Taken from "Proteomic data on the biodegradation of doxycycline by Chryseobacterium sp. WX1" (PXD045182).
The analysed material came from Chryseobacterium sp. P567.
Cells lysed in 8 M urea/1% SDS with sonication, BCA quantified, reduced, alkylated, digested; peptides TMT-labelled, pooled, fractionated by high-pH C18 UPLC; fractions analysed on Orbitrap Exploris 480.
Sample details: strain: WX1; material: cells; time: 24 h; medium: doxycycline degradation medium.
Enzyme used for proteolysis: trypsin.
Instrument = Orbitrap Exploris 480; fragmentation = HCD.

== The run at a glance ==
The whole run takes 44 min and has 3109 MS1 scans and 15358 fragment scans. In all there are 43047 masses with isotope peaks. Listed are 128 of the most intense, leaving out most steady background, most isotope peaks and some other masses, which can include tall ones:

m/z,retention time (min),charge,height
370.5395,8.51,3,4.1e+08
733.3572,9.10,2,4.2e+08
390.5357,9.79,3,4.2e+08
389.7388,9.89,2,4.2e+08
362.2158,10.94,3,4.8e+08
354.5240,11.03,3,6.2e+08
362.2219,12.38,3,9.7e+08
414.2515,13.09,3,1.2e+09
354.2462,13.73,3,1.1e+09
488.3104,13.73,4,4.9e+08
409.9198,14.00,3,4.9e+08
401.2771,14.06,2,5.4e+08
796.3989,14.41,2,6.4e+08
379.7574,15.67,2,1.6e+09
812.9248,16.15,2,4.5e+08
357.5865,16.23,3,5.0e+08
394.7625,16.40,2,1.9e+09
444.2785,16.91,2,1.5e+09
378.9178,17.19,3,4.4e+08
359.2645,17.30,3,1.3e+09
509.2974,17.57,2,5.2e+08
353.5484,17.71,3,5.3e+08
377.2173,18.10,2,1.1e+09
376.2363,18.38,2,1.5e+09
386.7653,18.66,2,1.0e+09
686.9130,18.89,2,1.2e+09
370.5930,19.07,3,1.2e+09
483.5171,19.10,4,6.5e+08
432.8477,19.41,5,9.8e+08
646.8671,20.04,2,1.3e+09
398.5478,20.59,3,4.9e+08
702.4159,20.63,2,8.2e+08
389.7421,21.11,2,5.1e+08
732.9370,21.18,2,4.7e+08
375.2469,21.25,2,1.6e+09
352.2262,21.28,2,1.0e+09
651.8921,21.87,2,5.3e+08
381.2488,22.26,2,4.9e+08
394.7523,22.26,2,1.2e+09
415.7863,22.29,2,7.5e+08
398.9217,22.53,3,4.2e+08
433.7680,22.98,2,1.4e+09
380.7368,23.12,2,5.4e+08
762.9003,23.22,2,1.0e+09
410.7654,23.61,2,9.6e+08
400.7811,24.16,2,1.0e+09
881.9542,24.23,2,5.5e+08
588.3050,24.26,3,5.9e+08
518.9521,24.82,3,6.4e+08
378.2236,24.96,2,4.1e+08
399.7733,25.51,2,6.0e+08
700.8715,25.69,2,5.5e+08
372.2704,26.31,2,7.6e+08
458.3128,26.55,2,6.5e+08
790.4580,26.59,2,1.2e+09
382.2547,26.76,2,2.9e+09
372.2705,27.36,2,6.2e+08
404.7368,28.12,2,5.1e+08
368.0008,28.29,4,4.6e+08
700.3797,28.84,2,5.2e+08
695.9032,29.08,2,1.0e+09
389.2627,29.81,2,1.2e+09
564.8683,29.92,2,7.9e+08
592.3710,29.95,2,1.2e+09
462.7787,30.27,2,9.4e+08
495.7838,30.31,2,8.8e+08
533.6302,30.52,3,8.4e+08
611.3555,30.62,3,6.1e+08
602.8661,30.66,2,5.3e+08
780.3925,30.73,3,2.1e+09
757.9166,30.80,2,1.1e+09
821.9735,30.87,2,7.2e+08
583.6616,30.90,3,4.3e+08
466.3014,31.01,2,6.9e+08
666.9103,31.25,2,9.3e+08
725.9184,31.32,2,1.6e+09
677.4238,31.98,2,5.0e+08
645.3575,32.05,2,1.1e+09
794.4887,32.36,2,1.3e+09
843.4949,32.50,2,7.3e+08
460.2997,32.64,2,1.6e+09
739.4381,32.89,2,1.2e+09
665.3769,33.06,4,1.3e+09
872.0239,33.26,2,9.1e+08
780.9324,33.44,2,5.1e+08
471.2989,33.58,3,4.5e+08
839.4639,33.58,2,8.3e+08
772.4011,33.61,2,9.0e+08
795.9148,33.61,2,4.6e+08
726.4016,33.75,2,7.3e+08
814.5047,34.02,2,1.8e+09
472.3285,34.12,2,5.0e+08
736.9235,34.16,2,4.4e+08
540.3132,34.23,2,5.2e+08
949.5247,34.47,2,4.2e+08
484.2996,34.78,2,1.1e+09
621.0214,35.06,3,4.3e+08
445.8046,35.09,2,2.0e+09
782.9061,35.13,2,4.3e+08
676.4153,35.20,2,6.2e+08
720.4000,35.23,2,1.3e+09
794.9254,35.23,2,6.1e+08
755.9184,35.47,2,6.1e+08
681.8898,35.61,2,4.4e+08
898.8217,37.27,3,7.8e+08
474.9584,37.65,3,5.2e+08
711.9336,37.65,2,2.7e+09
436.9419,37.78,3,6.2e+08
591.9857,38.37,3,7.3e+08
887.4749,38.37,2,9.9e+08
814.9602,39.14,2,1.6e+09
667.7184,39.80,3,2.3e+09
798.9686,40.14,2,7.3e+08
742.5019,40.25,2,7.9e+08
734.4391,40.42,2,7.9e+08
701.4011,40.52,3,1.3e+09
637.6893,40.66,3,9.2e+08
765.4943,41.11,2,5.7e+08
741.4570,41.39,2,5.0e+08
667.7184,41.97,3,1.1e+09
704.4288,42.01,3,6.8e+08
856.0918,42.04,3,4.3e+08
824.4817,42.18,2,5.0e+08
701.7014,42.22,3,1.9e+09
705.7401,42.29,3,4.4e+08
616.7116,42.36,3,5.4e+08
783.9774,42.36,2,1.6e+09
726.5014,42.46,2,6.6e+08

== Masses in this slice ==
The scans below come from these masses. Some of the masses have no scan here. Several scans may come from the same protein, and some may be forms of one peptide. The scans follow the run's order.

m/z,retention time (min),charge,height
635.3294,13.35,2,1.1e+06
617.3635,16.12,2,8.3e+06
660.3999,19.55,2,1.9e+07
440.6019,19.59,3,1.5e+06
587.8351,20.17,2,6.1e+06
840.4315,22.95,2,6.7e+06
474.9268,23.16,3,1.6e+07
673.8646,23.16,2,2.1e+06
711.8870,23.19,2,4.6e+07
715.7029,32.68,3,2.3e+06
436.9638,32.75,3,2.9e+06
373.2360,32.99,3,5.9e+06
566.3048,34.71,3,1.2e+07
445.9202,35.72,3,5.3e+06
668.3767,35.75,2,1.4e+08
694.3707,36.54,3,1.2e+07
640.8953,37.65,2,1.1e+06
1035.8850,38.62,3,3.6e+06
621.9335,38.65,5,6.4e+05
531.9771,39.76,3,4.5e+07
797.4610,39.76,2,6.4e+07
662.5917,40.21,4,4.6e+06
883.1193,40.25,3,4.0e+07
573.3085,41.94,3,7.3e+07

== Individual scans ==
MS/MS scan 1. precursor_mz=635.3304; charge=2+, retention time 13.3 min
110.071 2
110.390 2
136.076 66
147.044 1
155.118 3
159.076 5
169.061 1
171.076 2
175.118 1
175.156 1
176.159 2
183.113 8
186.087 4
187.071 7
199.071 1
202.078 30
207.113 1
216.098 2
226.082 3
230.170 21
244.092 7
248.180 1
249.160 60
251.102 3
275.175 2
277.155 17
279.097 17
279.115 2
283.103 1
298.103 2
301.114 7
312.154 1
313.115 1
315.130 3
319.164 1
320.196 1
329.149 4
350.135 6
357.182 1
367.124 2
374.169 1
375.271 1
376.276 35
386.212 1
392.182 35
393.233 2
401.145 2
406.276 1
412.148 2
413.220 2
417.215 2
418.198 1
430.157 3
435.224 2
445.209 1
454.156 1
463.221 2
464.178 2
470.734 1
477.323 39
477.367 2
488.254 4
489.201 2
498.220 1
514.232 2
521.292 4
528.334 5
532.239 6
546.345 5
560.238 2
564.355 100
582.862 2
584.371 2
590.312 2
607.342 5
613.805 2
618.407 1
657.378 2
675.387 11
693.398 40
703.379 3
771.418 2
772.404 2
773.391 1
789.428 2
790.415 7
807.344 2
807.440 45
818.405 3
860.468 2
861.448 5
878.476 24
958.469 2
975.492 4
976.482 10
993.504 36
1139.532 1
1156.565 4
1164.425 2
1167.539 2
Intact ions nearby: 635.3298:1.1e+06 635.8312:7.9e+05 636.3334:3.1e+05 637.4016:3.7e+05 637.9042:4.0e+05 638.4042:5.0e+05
Peptide call: LYDANESTK[TMT6plex] (very high, 99%)
Protein: Alpha-glucan family phosphorylase (glgP, A0A411DPW3, Chryseobacterium indologenes)
Peak labels: 564.36 (y3), 136.08 (imm(Y)), 249.16 (a2), 807.44 (y5), 693.40 (y4), 477.32 (y2), 993.50 (y7), 376.28 (y1), 392.18 (b3), 878.48 (y6), 230.17 (cleaved tag), 277.16 (b2), 279.10 (int YD), 675.39 (y4-H2O), 976.48 (y7-NH3), 187.07 (int DA), 244.09 (int NE), 790.42 (y5-NH3), 301.11 (int DAN), 350.14 (int YDA), 861.45 (y6-NH3), 159.08 (int DA-CO), 546.35 (y3-H2O), 488.25 (y7-H2O^2), 975.49 (y7-H2O), 186.09 (int AN), 1156.57 (y8), 226.08 (int NE-H2O), 251.10 (int YD-CO), 430.16 (int DANE), 315.13 (int ANE), 560.24 (b5-NH3), 464.18 (int YDAN), 860.47 (y6-H2O), 216.10 (int NE-CO), 435.22 (a4), 463.22 (b4), 789.43 (y5-H2O), 374.17 (b3-H2O), 1139.53 (y8-NH3), 445.21 (b4-H2O)

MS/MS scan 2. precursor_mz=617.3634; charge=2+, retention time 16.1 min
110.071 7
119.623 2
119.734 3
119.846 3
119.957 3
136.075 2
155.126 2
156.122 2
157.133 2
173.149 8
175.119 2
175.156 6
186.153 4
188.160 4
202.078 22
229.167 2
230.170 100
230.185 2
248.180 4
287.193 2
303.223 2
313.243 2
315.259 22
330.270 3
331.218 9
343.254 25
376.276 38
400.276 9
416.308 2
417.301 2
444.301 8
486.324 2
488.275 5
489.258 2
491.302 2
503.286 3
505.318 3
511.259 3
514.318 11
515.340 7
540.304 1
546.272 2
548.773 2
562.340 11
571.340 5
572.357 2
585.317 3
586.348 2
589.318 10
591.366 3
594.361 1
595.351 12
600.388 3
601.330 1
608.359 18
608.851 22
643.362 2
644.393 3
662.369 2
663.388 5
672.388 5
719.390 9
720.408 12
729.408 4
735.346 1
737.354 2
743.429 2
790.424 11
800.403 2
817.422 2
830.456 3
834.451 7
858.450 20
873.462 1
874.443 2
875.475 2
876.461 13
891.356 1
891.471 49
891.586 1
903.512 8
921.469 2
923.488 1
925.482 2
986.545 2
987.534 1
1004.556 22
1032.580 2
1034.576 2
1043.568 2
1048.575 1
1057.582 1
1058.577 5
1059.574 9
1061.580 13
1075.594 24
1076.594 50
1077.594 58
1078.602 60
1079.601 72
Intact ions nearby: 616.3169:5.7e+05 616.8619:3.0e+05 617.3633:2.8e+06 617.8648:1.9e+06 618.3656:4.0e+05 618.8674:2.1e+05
Peptide call: [TMT6plex]-IGNGTGEK[TMT6plex] (very high, 99%)
Protein: Tetratricopeptide repeat protein (EU348_12335, A0A411DNQ3, Chryseobacterium indologenes)
Peak labels: 230.17 (cleaved tag), 891.47 (y7), 376.28 (y1), 343.25 (b1), 608.85 (p-NH3^2), 315.26 (a1), 858.45 (b7), 608.36 (p-H2O^2), 720.41 (y5), 562.34 (y3), 514.32 (b3), 400.28 (b2), 834.45 (y6), 672.39 (b5), 571.34 (b4), 663.39 (y4), 729.41 (b6), 830.46 (a7), 505.32 (y2), 644.39 (a5), 486.32 (a3), 874.44 (y7-NH3), 817.42 (y6-NH3), 873.46 (y7-H2O)

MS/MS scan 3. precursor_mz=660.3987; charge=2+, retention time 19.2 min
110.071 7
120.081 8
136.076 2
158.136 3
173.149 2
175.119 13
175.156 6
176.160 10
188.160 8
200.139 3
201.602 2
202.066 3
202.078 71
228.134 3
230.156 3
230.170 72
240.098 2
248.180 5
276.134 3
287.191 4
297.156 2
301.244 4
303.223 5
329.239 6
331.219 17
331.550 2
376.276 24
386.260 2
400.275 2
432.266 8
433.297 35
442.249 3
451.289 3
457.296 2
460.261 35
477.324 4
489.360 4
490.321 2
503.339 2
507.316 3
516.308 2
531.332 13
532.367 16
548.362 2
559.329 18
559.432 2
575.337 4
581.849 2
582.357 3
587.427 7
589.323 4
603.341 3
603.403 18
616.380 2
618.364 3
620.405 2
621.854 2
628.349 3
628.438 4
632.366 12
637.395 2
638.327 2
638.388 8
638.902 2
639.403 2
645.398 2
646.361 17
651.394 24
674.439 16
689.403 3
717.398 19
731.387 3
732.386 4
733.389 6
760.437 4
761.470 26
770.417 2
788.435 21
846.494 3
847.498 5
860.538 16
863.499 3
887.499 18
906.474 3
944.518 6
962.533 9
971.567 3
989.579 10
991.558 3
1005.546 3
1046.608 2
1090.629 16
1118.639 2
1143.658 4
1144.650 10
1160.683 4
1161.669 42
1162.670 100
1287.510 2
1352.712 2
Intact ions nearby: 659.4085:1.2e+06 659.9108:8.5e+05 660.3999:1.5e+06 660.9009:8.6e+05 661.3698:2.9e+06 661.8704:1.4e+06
Peptide call: [TMT6plex]-TEVSAAVGK[TMT6plex] (very high, 99%)
Protein: Large ribosomal subunit protein uL18 (rplR, A0AAD1DW15, Chryseobacterium indologenes)
Peak labels: 230.17 (cleaved tag), 460.26 (b2), 433.30 (y2), 761.47 (y6), 376.28 (y1), 651.39 (p-H2O^2), 788.44 (b6), 717.40 (b5), 559.33 (b3), 887.50 (b7), 603.40 (y4), 646.36 (b4), 331.22 (b1), 674.44 (y5), 532.37 (y3), 860.54 (y7), 531.33 (a3), 989.58 (y8), 432.27 (a2), 944.52 (b8), 303.22 (a1), 760.44 (a6), 618.36 (a4), 971.57 (y8-H2O), 228.13 (int AVG), 628.35 (b4-H2O), 689.40 (a5), 442.25 (b2-H2O), 770.42 (b6-H2O)

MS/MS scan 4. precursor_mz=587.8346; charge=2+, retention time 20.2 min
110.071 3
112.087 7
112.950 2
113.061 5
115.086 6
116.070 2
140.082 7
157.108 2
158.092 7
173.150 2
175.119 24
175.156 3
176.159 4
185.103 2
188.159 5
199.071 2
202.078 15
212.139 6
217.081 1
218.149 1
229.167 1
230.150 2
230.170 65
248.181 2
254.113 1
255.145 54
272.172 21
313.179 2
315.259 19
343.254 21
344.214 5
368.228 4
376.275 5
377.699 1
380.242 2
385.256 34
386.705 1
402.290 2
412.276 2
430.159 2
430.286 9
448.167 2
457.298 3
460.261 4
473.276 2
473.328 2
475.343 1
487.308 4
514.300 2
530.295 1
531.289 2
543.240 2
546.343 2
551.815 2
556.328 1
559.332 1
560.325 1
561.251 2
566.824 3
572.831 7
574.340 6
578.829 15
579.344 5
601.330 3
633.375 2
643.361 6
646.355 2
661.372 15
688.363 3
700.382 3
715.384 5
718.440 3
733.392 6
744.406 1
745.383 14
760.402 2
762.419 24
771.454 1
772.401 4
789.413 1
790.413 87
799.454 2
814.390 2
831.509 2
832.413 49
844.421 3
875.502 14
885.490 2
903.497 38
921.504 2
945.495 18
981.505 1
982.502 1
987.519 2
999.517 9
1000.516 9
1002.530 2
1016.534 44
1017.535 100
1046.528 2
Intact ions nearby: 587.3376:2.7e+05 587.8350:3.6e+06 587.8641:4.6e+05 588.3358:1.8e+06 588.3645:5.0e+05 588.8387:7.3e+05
Peptide call: [TMT6plex]-ISGSSELPR (very high, 99%)
Protein: Large ribosomal subunit protein uL18 (rplR, A0AAD1DW15, Chryseobacterium indologenes)
Peak labels: 790.41 (b6), 230.17 (cleaved tag), 255.15 (y2-NH3), 832.41 (y8), 903.50 (b7), 385.26 (y3), 175.12 (y1), 762.42 (a6), 343.25 (b1), 272.17 (y2), 315.26 (a1), 578.83 (p-H2O^2), 661.37 (b5), 745.38 (y7), 875.50 (a7), 430.29 (b2), 112.09 (imm(R-NH3)), 158.09 (y1-NH3), 574.34 (b4), 643.36 (b5-H2O), 368.23 (y3-NH3), 772.40 (b6-H2O), 487.31 (b3), 688.36 (y6), 601.33 (y5), 885.49 (b7-H2O), 633.38 (a5), 402.29 (a2), 514.30 (y4), 546.34 (a4), 412.28 (b2-H2O), 157.11 (y1-H2O), 199.07 (int SE-H2O), 556.33 (b4-H2O), 217.08 (int SE)

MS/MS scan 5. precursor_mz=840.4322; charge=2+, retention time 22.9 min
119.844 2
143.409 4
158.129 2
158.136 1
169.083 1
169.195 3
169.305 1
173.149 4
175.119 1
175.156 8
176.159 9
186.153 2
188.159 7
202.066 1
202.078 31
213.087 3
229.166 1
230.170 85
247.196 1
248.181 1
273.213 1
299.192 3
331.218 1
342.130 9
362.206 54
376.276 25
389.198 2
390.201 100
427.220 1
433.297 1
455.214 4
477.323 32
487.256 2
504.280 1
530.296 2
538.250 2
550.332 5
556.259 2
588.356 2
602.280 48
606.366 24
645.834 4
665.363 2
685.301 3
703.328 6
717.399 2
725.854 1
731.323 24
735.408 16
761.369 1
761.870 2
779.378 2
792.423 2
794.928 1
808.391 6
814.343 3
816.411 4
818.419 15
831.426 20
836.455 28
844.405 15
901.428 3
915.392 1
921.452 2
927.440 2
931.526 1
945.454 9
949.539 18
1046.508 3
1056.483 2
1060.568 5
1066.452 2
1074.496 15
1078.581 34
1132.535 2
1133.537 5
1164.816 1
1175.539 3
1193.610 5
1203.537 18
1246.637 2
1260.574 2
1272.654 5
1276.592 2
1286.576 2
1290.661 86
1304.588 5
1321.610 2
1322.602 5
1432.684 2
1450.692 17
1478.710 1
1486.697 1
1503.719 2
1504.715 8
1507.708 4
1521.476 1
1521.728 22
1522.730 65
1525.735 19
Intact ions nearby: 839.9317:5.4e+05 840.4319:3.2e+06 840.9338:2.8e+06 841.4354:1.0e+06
Peptide call: [TMT6plex]-C[Carbamidomethyl]PDELTEETK[TMT6plex] (very high, 99%)
Protein: Tetraacyldisaccharide 4'-kinase (lpxK, A0A411DHL3, Chryseobacterium indologenes)
Peak labels: 390.20 (b1), 1290.66 (y9), 230.17 (cleaved tag), 362.21 (a1), 602.28 (b3), 1078.58 (y7), 477.32 (y2), 836.46 (y5), 376.28 (y1), 731.32 (b4), 606.37 (y3), 831.43 (p-H2O^2), 949.54 (y6), 1203.54 (b8), 735.41 (y4), 1074.50 (b7), 844.41 (b5), 945.45 (b6), 342.13 (int PDE), 703.33 (a4), 1272.65 (y9-H2O), 1304.59 (b9), 1060.57 (y7-H2O), 1193.61 (y8), 816.41 (a5), 455.21 (int PDEL), 645.83 (y9^2), 1175.54 (a8), 685.30 (int PDELTE), 213.09 (int PD), 1046.51 (a7), 588.36 (y3-H2O), 487.26 (b2), 717.40 (y4-H2O), 1056.48 (b7-H2O), 1276.59 (a9), 927.44 (b6-H2O), 1286.58 (b9-H2O), 556.26 (int PDELT), 931.53 (y6-H2O)

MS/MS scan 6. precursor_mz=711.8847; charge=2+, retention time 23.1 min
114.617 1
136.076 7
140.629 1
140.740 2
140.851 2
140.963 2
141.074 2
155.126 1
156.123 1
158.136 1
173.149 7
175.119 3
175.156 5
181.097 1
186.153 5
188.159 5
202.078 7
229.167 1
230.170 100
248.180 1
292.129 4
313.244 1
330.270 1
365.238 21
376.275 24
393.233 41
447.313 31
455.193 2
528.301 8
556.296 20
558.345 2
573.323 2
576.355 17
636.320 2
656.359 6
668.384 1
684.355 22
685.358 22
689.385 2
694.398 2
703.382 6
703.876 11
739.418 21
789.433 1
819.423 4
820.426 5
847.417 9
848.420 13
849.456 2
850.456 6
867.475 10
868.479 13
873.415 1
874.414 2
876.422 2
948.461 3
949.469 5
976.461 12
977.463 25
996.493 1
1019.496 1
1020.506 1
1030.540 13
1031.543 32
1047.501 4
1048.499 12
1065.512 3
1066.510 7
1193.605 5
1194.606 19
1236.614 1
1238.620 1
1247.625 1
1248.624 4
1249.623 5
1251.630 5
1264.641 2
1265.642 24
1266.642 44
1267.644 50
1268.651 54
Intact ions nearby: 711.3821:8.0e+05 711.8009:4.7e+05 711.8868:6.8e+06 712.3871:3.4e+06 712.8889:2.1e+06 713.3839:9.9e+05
Peptide call: [TMT6plex]-YYQYEAK[TMT6plex] (very high, 99%)
Protein: Tetratricopeptide repeat protein (EU348_12335, A0A411DNQ3, Chryseobacterium indologenes)
Peak labels: 230.17 (cleaved tag), 393.23 (b1), 447.31 (y2), 376.28 (y1), 684.36 (b3), 739.42 (y4), 365.24 (a1), 556.30 (b2), 576.36 (y3), 1030.54 (y6), 976.46 (b5), 867.48 (y5), 847.42 (b4), 528.30 (a2), 136.08 (imm(Y)), 656.36 (a3), 850.46 (y5-NH3), 819.42 (a4), 1047.50 (b6), 948.46 (a5), 558.35 (y3-H2O), 455.19 (int YQY), 1019.50 (a6)

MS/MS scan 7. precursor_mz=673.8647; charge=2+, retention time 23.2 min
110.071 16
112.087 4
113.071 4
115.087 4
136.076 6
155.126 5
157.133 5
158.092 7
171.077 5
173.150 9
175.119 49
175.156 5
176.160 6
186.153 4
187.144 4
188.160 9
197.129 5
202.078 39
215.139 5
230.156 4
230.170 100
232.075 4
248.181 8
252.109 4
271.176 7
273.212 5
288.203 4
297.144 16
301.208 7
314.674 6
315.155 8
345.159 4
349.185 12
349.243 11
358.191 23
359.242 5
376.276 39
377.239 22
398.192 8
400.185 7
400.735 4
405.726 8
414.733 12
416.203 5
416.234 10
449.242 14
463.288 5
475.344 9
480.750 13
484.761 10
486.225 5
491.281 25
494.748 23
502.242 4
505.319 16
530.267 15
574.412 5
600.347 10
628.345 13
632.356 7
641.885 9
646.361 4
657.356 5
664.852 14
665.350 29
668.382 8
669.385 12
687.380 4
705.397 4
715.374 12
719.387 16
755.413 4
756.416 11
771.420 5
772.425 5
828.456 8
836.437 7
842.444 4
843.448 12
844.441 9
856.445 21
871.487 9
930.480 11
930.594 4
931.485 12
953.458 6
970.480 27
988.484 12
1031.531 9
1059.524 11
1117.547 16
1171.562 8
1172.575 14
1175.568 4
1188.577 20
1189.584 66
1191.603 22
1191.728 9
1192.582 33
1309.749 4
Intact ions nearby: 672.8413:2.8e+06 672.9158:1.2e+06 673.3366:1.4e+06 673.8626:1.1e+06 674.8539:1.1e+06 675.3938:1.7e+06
Peptide call: [TMT6plex]-FNHSLC[Carbamidomethyl]ALR (very high, 99%)
Protein: Alpha-glucan family phosphorylase (glgP, A0A411DPW3, Chryseobacterium indologenes)
Peak labels: 230.17 (cleaved tag), 175.12 (y1), 665.35 (p-NH3^2), 970.48 (y8), 491.28 (b2), 358.19 (b4^2), 494.75 (b6^2), 377.24 (b1), 856.45 (y7), 110.07 (imm(H)), 719.39 (y6), 530.27 (b7^2), 628.35 (b3), 715.37 (b4), 988.48 (b6), 349.19 (b4-H2O^2), 414.73 (b5^2), 1059.52 (b7), 349.24 (a1), 600.35 (a3), 1031.53 (a7), 405.73 (b5-H2O^2), 828.46 (b5), 158.09 (y1-NH3), 271.18 (y2-NH3), 632.36 (y5), 953.46 (y8-NH3), 463.29 (a2), 359.24 (y3), 502.24 (y4-NH3), 288.20 (y2), 687.38 (a4), 112.09 (imm(R-NH3)), 345.16 (int LC[Carbamidomethyl]A)

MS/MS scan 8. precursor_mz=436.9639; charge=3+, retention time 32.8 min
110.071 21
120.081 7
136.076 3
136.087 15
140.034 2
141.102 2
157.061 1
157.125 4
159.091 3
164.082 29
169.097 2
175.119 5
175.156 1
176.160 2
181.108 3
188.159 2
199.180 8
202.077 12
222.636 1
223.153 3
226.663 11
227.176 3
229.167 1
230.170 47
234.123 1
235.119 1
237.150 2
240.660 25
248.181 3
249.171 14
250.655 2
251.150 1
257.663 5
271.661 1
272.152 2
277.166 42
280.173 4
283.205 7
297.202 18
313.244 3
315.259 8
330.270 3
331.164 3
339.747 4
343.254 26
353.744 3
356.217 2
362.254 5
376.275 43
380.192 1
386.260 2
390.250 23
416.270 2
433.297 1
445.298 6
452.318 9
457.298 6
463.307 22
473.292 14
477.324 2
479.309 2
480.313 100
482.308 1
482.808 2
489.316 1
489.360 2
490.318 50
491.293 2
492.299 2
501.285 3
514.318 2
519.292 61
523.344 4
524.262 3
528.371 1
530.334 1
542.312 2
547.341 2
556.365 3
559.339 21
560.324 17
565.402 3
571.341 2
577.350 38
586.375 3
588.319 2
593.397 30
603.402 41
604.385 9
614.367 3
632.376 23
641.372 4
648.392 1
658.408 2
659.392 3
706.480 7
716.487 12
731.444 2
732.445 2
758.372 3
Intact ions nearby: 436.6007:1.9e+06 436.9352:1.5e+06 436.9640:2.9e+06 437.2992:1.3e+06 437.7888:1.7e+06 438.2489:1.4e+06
Peptide call: [TMT6plex]-IHLLLNK[TMT6plex] (high, 85%) or other (very low, 15%)
Protein: TonB-dependent receptor plug domain-containing protein (AOB46_00165, A0A0N0IXS6, Chryseobacterium indologenes)
Peak labels: 480.31 (b2), 490.32 (y2), 230.17 (cleaved tag), 376.28 (y1), 603.40 (y3), 593.40 (b3), 343.25 (b1), 240.66 (b2^2), 110.07 (imm(H)), 297.20 (b3^2), 473.29 (y2-NH3), 716.49 (y4), 452.32 (a2), 315.26 (a1), 199.18 (int LL-CO), 706.48 (b4), 565.40 (a3), 353.74 (b4^2), 227.18 (int LL), 586.38 (y3-NH3), 237.15 (y2-NH3^2), 251.15 (int HL)

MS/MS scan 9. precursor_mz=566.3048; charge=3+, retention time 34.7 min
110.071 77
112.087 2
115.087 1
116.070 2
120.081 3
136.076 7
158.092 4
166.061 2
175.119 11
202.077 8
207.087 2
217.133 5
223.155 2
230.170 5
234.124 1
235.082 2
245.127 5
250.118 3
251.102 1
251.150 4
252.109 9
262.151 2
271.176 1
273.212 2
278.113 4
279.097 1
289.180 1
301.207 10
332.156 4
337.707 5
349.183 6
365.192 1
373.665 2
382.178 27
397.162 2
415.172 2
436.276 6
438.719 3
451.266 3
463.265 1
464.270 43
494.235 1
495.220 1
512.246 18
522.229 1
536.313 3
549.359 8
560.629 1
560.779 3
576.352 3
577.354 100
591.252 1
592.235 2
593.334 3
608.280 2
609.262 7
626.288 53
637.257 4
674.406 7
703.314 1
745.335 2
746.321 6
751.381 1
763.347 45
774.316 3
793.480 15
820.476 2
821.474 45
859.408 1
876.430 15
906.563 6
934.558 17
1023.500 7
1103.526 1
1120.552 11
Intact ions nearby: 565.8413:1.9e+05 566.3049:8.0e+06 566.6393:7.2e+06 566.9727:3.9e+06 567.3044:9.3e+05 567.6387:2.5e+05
Peptide call: [TMT6plex]-AYLPFLHNYSSR (very high, 99%)
Protein: Tetratricopeptide repeat protein (EU348_12335, A0A411DNQ3, Chryseobacterium indologenes)
Peak labels: 577.35 (b3), 110.07 (imm(H)), 626.29 (y5), 763.35 (y6), 821.47 (b5), 464.27 (b2), 382.18 (y6^2), 512.25 (y4), 934.56 (b6), 876.43 (y7), 793.48 (a5), 175.12 (y1), 1120.55 (y9), 301.21 (b1), 252.11 (int HN), 549.36 (a3), 609.26 (y5-NH3), 136.08 (imm(Y)), 674.41 (b4), 1023.50 (y8), 349.18 (y3), 436.28 (a2), 906.56 (a6), 746.32 (y6-NH3), 245.13 (y2-NH3), 230.17 (cleaved tag), 251.15 (int LH), 158.09 (y1-NH3), 278.11 (int NY), 332.16 (y3-NH3), 560.78 (y9^2), 120.08 (imm(F)), 438.72 (y7^2), 593.33 (b8^2), 250.12 (int NY-CO), 536.31 (b7^2), 373.67 (y6-NH3^2), 262.15 (y2), 273.21 (a1), 112.09 (imm(R-NH3)), 608.28 (y5-H2O), 223.16 (int LH-CO), 415.17 (int HNY), 745.34 (y6-H2O), 859.41 (y7-NH3), 365.19 (int LHN), 495.22 (y4-NH3), 1103.53 (y9-NH3), 494.24 (y4-H2O), 251.10 (int YS), 560.63 (p-NH3^3)

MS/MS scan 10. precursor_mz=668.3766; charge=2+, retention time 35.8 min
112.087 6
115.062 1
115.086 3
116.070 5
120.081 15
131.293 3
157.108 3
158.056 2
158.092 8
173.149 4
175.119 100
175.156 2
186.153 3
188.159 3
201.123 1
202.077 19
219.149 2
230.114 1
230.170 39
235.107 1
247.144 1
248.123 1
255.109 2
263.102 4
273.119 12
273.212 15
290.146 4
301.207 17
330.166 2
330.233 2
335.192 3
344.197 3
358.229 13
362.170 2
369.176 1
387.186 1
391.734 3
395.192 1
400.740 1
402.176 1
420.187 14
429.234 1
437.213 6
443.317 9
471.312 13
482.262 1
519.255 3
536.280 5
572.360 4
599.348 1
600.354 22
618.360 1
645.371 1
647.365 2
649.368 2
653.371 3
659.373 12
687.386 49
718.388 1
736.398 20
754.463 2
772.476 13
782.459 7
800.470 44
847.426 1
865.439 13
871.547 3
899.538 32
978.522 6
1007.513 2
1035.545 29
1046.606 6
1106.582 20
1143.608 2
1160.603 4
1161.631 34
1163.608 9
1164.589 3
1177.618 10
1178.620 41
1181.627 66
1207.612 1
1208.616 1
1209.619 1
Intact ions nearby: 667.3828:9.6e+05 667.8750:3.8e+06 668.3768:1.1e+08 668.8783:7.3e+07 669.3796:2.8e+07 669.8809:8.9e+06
Peptide call: [TMT6plex]-AGIESIVFDR (very high, 99%)
Protein: Large ribosomal subunit protein uL18 (rplR, A0AAD1DW15, Chryseobacterium indologenes)
Peak labels: 175.12 (y1), 687.39 (b5), 800.47 (b6), 230.17 (cleaved tag), 1161.63 (b9), 899.54 (b7), 1035.55 (y9), 600.35 (b4), 736.40 (y6), 301.21 (b1), 273.21 (a1), 120.08 (imm(F)), 420.19 (y3-NH3), 358.23 (b2), 865.44 (y7), 471.31 (b3), 772.48 (a6), 273.12 (y2-NH3), 659.37 (p-H2O^2), 443.32 (a3), 158.09 (y1-NH3), 782.46 (b6-H2O), 112.09 (imm(R-NH3)), 1046.61 (b8), 978.52 (y8), 437.21 (y3), 536.28 (y4), 263.10 (int FD), 572.36 (a4), 290.15 (y2), 871.55 (a7), 519.26 (y4-NH3), 157.11 (y1-H2O), 649.37 (y5), 219.15 (int VF-CO), 362.17 (int VFD), 330.23 (a2), 330.17 (int IES), 847.43 (y7-H2O), 247.14 (int VF), 201.12 (int SI), 235.11 (int FD-CO), 718.39 (y6-H2O), 387.19 (int GIES), 429.23 (int ESIV)

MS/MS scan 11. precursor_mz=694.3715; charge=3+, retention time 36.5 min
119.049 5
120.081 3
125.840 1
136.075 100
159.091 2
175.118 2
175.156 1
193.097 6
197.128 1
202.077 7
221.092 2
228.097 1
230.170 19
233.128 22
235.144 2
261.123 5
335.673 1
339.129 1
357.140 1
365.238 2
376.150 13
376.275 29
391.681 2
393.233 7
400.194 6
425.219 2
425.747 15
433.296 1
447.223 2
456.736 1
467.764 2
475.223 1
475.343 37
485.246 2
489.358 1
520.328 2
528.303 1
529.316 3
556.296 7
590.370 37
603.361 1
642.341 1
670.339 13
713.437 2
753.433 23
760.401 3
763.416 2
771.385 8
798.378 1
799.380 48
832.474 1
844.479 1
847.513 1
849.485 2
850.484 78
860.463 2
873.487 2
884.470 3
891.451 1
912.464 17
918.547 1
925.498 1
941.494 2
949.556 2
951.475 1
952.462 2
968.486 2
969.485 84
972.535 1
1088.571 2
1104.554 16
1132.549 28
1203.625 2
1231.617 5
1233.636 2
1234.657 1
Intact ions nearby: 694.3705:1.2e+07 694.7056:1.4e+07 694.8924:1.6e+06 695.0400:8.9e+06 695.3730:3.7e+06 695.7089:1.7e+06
Peptide call: [TMT6plex]-YYNELGYVPYDVK[TMT6plex] (very high, 99%)
Protein: Glycoside hydrolase family 92 protein (EU348_17800, A0A411DRB9, Chryseobacterium indologenes)
Peak labels: 136.08 (imm(Y)), 969.49 (b6), 850.48 (y5), 799.38 (b4), 475.34 (y2), 590.37 (y3), 376.28 (y1), 1132.55 (b7), 753.43 (y4), 233.13 (int PY-CO), 230.17 (cleaved tag), 912.46 (b5), 1104.55 (a7), 425.75 (y5^2), 376.15 (int PYD), 670.34 (b3), 771.39 (a4), 556.30 (b2), 393.23 (b1), 193.10 (int GY-CO), 1231.62 (b8), 261.12 (int PY), 884.47 (a5), 949.56 (y6), 221.09 (int GY), 365.24 (a1), 1203.63 (a8), 941.49 (a6), 952.46 (b6-NH3), 832.47 (y5-H2O), 951.48 (b6-H2O), 642.34 (a3), 197.13 (int VP), 528.30 (a2)

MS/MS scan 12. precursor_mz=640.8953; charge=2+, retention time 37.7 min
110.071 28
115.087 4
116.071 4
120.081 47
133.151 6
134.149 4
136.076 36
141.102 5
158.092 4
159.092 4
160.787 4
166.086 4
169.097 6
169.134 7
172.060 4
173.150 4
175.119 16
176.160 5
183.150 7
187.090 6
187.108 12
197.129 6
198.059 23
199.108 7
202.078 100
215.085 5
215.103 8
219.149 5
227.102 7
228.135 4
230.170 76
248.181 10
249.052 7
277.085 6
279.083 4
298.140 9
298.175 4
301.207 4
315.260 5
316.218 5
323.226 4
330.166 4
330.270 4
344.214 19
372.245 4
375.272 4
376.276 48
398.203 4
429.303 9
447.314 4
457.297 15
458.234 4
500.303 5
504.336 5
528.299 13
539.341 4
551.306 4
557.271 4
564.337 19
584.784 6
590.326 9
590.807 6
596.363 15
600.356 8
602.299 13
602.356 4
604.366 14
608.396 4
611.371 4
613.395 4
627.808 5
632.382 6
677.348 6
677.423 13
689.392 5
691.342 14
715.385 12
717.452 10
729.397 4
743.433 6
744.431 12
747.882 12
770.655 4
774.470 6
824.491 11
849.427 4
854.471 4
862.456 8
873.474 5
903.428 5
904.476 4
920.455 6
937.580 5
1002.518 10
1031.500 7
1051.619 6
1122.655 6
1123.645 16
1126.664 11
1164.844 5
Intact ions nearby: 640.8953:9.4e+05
Peptide call: [TMT6plex]-NLFLGMK[TMT6plex] (very high, 99%)
Protein: Nuclear transport factor 2 family protein (AOB46_03210, A0A0N0IYC1, Chryseobacterium indologenes)
Peak labels: 230.17 (cleaved tag), 376.28 (y1), 120.08 (imm(F)), 564.34 (y3), 344.21 (b1), 457.30 (b2), 604.37 (b3), 677.42 (y4), 824.49 (y5), 717.45 (b4), 429.30 (a2), 632.38 (p-NH3^2), 774.47 (b5), 316.22 (a1), 937.58 (y6)

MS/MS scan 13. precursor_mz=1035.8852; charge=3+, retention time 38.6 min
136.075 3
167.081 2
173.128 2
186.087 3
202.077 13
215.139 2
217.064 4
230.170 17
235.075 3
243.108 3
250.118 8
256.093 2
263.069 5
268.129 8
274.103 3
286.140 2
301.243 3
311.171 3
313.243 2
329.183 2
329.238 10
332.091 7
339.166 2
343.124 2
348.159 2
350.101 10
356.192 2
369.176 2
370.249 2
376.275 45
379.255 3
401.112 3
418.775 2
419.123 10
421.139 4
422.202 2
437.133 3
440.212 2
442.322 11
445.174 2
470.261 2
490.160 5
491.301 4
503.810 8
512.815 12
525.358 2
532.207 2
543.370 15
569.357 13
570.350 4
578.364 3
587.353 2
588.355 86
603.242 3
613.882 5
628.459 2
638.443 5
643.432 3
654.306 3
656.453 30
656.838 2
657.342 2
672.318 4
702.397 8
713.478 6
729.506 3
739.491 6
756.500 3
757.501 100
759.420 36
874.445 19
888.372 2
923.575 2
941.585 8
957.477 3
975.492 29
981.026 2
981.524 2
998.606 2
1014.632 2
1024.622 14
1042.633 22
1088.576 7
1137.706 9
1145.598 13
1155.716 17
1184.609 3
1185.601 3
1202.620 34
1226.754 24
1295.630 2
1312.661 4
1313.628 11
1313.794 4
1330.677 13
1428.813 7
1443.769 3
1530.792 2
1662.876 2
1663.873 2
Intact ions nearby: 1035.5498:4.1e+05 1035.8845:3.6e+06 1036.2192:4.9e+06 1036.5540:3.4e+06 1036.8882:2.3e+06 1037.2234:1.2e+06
Peptide call: [TMT6plex]-VITLTPSTIASDM[Oxidation]SIQGGLTDGNPDK[TMT6plex] (very high, 99%)
Protein: 3-ketoacyl-ACP reductase (EG352_20690, A0AAD0YZP6, Chryseobacterium indologenes)
Peak labels: 757.50 (b5), 588.36 (y3), 376.28 (y1), 759.42 (y5), 1202.62 (y10), 656.45 (b4), 975.49 (y7), 1226.75 (b10), 1042.63 (b8), 874.45 (y6), 1155.72 (b9), 230.17 (cleaved tag), 543.37 (b3), 1024.62 (b8-H2O), 1145.60 (y9), 1330.68 (y11), 442.32 (b2), 329.24 (b1), 350.10 (int SDM[Oxidation]), 1137.71 (b9-H2O), 268.13 (int TPS-H2O), 702.40 (y4), 941.59 (b7), 332.09 (int SDM[Oxidation]-H2O), 1428.81 (b12), 1088.58 (y8), 739.49 (b5-H2O), 263.07 (int DM[Oxidation]), 638.44 (b4-H2O), 217.06 (int M[Oxidation]S-H2O), 421.14 (int ASDM[Oxidation]), 491.30 (y2), 1313.79 (b11), 570.35 (y3-H2O), 1312.66 (y11-H2O), 729.51 (a5), 235.08 (int M[Oxidation]S), 311.17 (int SIQ-H2O), 1185.60 (y10-NH3), 301.24 (a1), 1184.61 (y10-H2O), 243.11 (int QGG), 186.09 (int QG), 437.13 (int SDM[Oxidation]S), 1443.77 (y12), 274.10 (int ASD), 957.48 (y7-H2O), 470.26 (int PSTIA), 657.34 (y11-H2O^2 iso1), 286.14 (int TPS), 329.18 (int SIQ), 656.84 (y11-H2O^2), 628.46 (a4), 1014.63 (a8), 1530.79 (y13), 1663.87 (b14 iso1), 356.19 (int IQGG), 215.14 (int IT), 348.16 (int M[Oxidation]SI), 525.36 (b3-H2O), 256.09 (int ASD-H2O), 1662.88 (b14), 923.58 (b7-H2O)

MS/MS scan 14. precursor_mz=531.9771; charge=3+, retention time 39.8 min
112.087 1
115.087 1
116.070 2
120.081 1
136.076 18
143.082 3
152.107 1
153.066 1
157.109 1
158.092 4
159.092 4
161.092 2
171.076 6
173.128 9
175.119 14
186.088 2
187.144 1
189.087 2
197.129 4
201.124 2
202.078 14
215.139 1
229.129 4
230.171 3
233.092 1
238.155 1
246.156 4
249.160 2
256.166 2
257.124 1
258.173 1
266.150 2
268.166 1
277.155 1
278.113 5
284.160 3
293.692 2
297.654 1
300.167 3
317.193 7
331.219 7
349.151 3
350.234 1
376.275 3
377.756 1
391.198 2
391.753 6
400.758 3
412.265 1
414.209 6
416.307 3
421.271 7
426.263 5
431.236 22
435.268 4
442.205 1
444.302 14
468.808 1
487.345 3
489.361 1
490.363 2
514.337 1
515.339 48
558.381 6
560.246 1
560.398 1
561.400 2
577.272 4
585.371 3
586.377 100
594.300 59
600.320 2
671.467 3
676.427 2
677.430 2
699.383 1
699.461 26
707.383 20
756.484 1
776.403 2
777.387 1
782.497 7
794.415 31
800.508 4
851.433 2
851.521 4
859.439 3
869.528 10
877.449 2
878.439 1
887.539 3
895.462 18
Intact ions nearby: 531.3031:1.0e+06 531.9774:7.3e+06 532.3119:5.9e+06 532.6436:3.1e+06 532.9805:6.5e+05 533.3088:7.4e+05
Peptide call: [TMT6plex]-TIAALTSLYNAAR (very high, 99%)
Protein: Tetratricopeptide repeat protein (EU348_12335, A0A411DNQ3, Chryseobacterium indologenes)
Peak labels: 586.38 (b4), 594.30 (y5), 515.34 (b3), 794.42 (y7), 699.46 (b5), 431.24 (y4), 707.38 (y6), 895.46 (y8), 136.08 (imm(Y)), 175.12 (y1), 444.30 (b2), 869.53 (b7-H2O), 173.13 (int SL-CO), 782.50 (b6-H2O), 317.19 (y3), 331.22 (b1), 171.08 (int TS-H2O), 558.38 (a4), 414.21 (y4-NH3), 278.11 (int YN), 158.09 (y1-NH3), 577.27 (y5-NH3), 229.13 (y2-NH3), 246.16 (y2), 800.51 (b6), 197.13 (int LT-H2O), 349.15 (int YNA), 230.17 (cleaved tag), 487.35 (a3), 671.47 (a5), 143.08 (int AA), 300.17 (y3-NH3), 416.31 (a2), 887.54 (b7), 877.45 (y8-H2O), 161.09 (int TS-CO), 201.12 (int SL), 256.17 (int IAA), 249.16 (int LY-CO), 186.09 (int NA), 391.20 (int LYN), 189.09 (int TS), 776.40 (y7-H2O), 215.14 (int LT), 878.44 (y8-NH3), 157.11 (y1-H2O), 277.16 (int LY), 187.14 (int LT-CO), 115.09 (int AA-CO), 257.12 (int NAA), 112.09 (imm(R-NH3)), 297.65 (y5^2), 777.39 (y7-NH3)

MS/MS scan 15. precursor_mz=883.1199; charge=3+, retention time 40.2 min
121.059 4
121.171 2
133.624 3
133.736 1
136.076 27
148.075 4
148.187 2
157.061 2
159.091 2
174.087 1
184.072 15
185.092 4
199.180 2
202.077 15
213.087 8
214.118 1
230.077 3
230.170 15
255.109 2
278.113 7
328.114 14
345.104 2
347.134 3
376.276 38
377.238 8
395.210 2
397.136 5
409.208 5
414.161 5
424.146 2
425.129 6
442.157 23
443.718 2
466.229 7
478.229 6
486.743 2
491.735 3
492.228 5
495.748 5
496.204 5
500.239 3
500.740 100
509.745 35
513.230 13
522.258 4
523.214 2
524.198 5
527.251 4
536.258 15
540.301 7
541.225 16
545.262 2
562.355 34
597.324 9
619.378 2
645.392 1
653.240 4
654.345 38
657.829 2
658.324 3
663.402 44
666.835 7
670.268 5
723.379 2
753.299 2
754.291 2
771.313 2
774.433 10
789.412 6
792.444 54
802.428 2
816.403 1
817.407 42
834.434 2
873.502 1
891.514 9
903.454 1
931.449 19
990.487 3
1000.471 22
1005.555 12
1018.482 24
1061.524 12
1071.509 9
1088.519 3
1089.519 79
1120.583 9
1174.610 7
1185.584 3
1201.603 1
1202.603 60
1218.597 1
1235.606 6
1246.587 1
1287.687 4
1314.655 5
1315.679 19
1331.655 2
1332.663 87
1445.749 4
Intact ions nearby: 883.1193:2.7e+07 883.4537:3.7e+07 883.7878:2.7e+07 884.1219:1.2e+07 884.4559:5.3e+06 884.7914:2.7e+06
Peptide call: [TMT6plex]-FYGGYNSALIPDDNVETWK[TMT6plex] (very high, 99%)
Protein: Tetratricopeptide repeat protein (EU348_12335, A0A411DNQ3, Chryseobacterium indologenes)
Peak labels: 1332.66 (y9), 1089.52 (b8), 1202.60 (b9), 792.44 (y4), 663.40 (y3), 817.41 (b5), 376.28 (y1), 654.35 (b4), 562.36 (y2), 136.08 (imm(Y)), 1018.48 (b7), 442.16 (int PDDN), 1000.47 (b7-H2O), 931.45 (b6), 1315.68 (b10), 541.23 (int PDDNV), 230.17 (cleaved tag), 328.11 (int PDD), 1061.52 (a8), 1005.56 (y6), 774.43 (y4-H2O), 1120.58 (y7), 1071.51 (b8-H2O), 597.32 (b3), 891.51 (y5), 377.24 (b1), 213.09 (int PD), 1174.61 (a9), 540.30 (b2), 666.84 (y9^2), 278.11 (int YN), 789.41 (a5), 1235.61 (y8), 1314.66 (y9-H2O), 670.27 (int PDDNVE), 1287.69 (a10), 185.09 (int PD-CO), 1445.75 (y10), 658.32 (y9-NH3^2), 990.49 (a7), 230.08 (int DN), 1185.58 (b9-NH3), 159.09 (imm(W)), 723.38 (y10^2), 657.83 (y9-H2O^2), 345.10 (int DDN), 645.39 (y3-H2O), 903.45 (a6), 873.50 (y5-H2O), 214.12 (int NV)

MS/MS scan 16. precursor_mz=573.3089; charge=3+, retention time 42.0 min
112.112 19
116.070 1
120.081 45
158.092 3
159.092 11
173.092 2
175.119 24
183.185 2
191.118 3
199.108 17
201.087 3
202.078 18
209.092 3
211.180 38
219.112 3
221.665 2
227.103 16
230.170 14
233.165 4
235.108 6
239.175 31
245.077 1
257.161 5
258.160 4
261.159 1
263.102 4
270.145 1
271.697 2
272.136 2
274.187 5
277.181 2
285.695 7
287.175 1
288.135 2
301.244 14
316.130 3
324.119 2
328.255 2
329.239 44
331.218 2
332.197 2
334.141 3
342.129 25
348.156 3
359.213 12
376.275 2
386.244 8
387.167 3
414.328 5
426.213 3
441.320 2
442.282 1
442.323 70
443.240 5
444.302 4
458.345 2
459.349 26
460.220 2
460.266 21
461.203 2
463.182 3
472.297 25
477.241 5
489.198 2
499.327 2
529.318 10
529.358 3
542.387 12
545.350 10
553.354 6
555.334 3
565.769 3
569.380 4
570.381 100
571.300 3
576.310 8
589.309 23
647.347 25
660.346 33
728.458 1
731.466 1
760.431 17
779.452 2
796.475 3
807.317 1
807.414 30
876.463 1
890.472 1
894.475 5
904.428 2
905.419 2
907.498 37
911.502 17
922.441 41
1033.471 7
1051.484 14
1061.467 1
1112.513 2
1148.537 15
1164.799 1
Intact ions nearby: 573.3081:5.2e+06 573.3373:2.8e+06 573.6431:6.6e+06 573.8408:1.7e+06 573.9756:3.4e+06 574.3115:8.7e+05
Peptide call: [TMT6plex]-VLQPEDFAEWVR (very high, 99%)
Protein: 3-ketoacyl-ACP reductase (EG352_20690, A0AAD0YZP6, Chryseobacterium indologenes)
Peak labels: 570.38 (b3), 442.32 (b2), 120.08 (imm(F)), 329.24 (b1), 922.44 (y7), 660.35 (y5), 807.41 (y6), 342.13 (int PED), 175.12 (y1), 589.31 (y4), 460.27 (y3), 911.50 (b6), 199.11 (int PE-CO), 227.10 (int PE), 1148.54 (y9), 1051.48 (y8), 230.17 (cleaved tag), 301.24 (a1), 542.39 (a3), 159.09 (imm(W)), 1033.47 (y8-H2O), 553.35 (b3-NH3), 235.11 (int DF-CO), 274.19 (y2), 257.16 (y2-NH3), 894.48 (b6-NH3), 414.33 (a2), 443.24 (y3-NH3), 263.10 (int DF), 796.48 (b5), 565.77 (y9-H2O^2), 387.17 (int AEW), 201.09 (int AE), 334.14 (int DFA), 571.30 (y4-H2O), 191.12 (int FA-CO), 463.18 (int EDFA), 158.09 (y1-NH3), 316.13 (int EW), 219.11 (int FA), 209.09 (int PE-H2O), 348.16 (int FAE), 779.45 (b5-NH3), 905.42 (y7-NH3), 324.12 (int PED-H2O), 904.43 (y7-H2O), 173.09 (int AE-CO), 288.14 (int EW-CO), 489.20 (int PEDF), 245.08 (int ED)

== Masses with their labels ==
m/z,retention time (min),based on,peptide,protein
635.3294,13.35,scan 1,LYDANESTK[TMT6plex],glgP
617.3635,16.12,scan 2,[TMT6plex]-IGNGTGEK[TMT6plex],Tetratricopeptide repeat protein (A0A411DNQ3)
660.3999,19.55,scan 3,[TMT6plex]-TEVSAAVGK[TMT6plex],rplR
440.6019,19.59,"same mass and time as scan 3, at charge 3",[TMT6plex]-TEVSAAVGK[TMT6plex],rplR
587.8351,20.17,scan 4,[TMT6plex]-ISGSSELPR,rplR
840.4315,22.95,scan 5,[TMT6plex]-C[Carbamidomethyl]PDELTEETK[TMT6plex],lpxK
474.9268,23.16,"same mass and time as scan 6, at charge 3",[TMT6plex]-YYQYEAK[TMT6plex],Tetratricopeptide repeat protein (A0A411DNQ3)
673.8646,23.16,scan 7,[TMT6plex]-FNHSLC[Carbamidomethyl]ALR,glgP
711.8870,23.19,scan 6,[TMT6plex]-YYQYEAK[TMT6plex],Tetratricopeptide repeat protein (A0A411DNQ3)
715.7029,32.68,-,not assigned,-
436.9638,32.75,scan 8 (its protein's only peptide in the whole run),[TMT6plex]-IHLLLNK[TMT6plex],TonB-dependent receptor plug domain-containing protein (A0A0N0IXS6) (rests on one peptide)
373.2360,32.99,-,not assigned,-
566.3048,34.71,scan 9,[TMT6plex]-AYLPFLHNYSSR,Tetratricopeptide repeat protein (A0A411DNQ3)
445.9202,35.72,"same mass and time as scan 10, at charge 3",[TMT6plex]-AGIESIVFDR,rplR
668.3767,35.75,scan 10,[TMT6plex]-AGIESIVFDR,rplR
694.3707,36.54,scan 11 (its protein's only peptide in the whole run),[TMT6plex]-YYNELGYVPYDVK[TMT6plex],Glycoside hydrolase family 92 protein (A0A411DRB9) (rests on one peptide)
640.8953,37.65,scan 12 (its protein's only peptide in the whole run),[TMT6plex]-NLFLGMK[TMT6plex],Nuclear transport factor 2 family protein (A0A0N0IYC1) (rests on one peptide)
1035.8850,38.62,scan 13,[TMT6plex]-VITLTPSTIASDM[Oxidation]SIQGGLTDGNPDK[TMT6plex],3-ketoacyl-ACP reductase (A0AAD0YZP6)
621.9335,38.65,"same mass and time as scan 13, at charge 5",[TMT6plex]-VITLTPSTIASDM[Oxidation]SIQGGLTDGNPDK[TMT6plex],3-ketoacyl-ACP reductase (A0AAD0YZP6)
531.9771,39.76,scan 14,[TMT6plex]-TIAALTSLYNAAR,Tetratricopeptide repeat protein (A0A411DNQ3)
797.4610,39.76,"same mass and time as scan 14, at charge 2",[TMT6plex]-TIAALTSLYNAAR,Tetratricopeptide repeat protein (A0A411DNQ3)
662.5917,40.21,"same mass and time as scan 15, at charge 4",[TMT6plex]-FYGGYNSALIPDDNVETWK[TMT6plex],Tetratricopeptide repeat protein (A0A411DNQ3)
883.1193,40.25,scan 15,[TMT6plex]-FYGGYNSALIPDDNVETWK[TMT6plex],Tetratricopeptide repeat protein (A0A411DNQ3)
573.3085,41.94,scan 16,[TMT6plex]-VLQPEDFAEWVR,3-ketoacyl-ACP reductase (A0AAD0YZP6)

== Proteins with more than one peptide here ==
- Scans 1 and 7: 2 peptides of Alpha-glucan family phosphorylase (glgP, A0A411DPW3, Chryseobacterium indologenes). These scans cover residues 146-154 and 253-261 of its 554 residues.
- Scans 2, 6, 9, 14 and 15: 5 peptides of Tetratricopeptide repeat protein (EU348_12335, A0A411DNQ3, Chryseobacterium indologenes). These scans cover residues 43-73, 168-180, 729-736 and 837-843 of its 906 residues.
- Scans 3, 4 and 10: 3 peptides of Large ribosomal subunit protein uL18 (rplR, A0AAD1DW15, Chryseobacterium indologenes). These scans cover residues 20-28, 68-76 and 85-94 of its 117 residues.
- Scans 13 and 16: 2 peptides of 3-ketoacyl-ACP reductase (EG352_20690, A0AAD0YZP6, Chryseobacterium indologenes). These scans cover residues 179-216 of its 237 residues.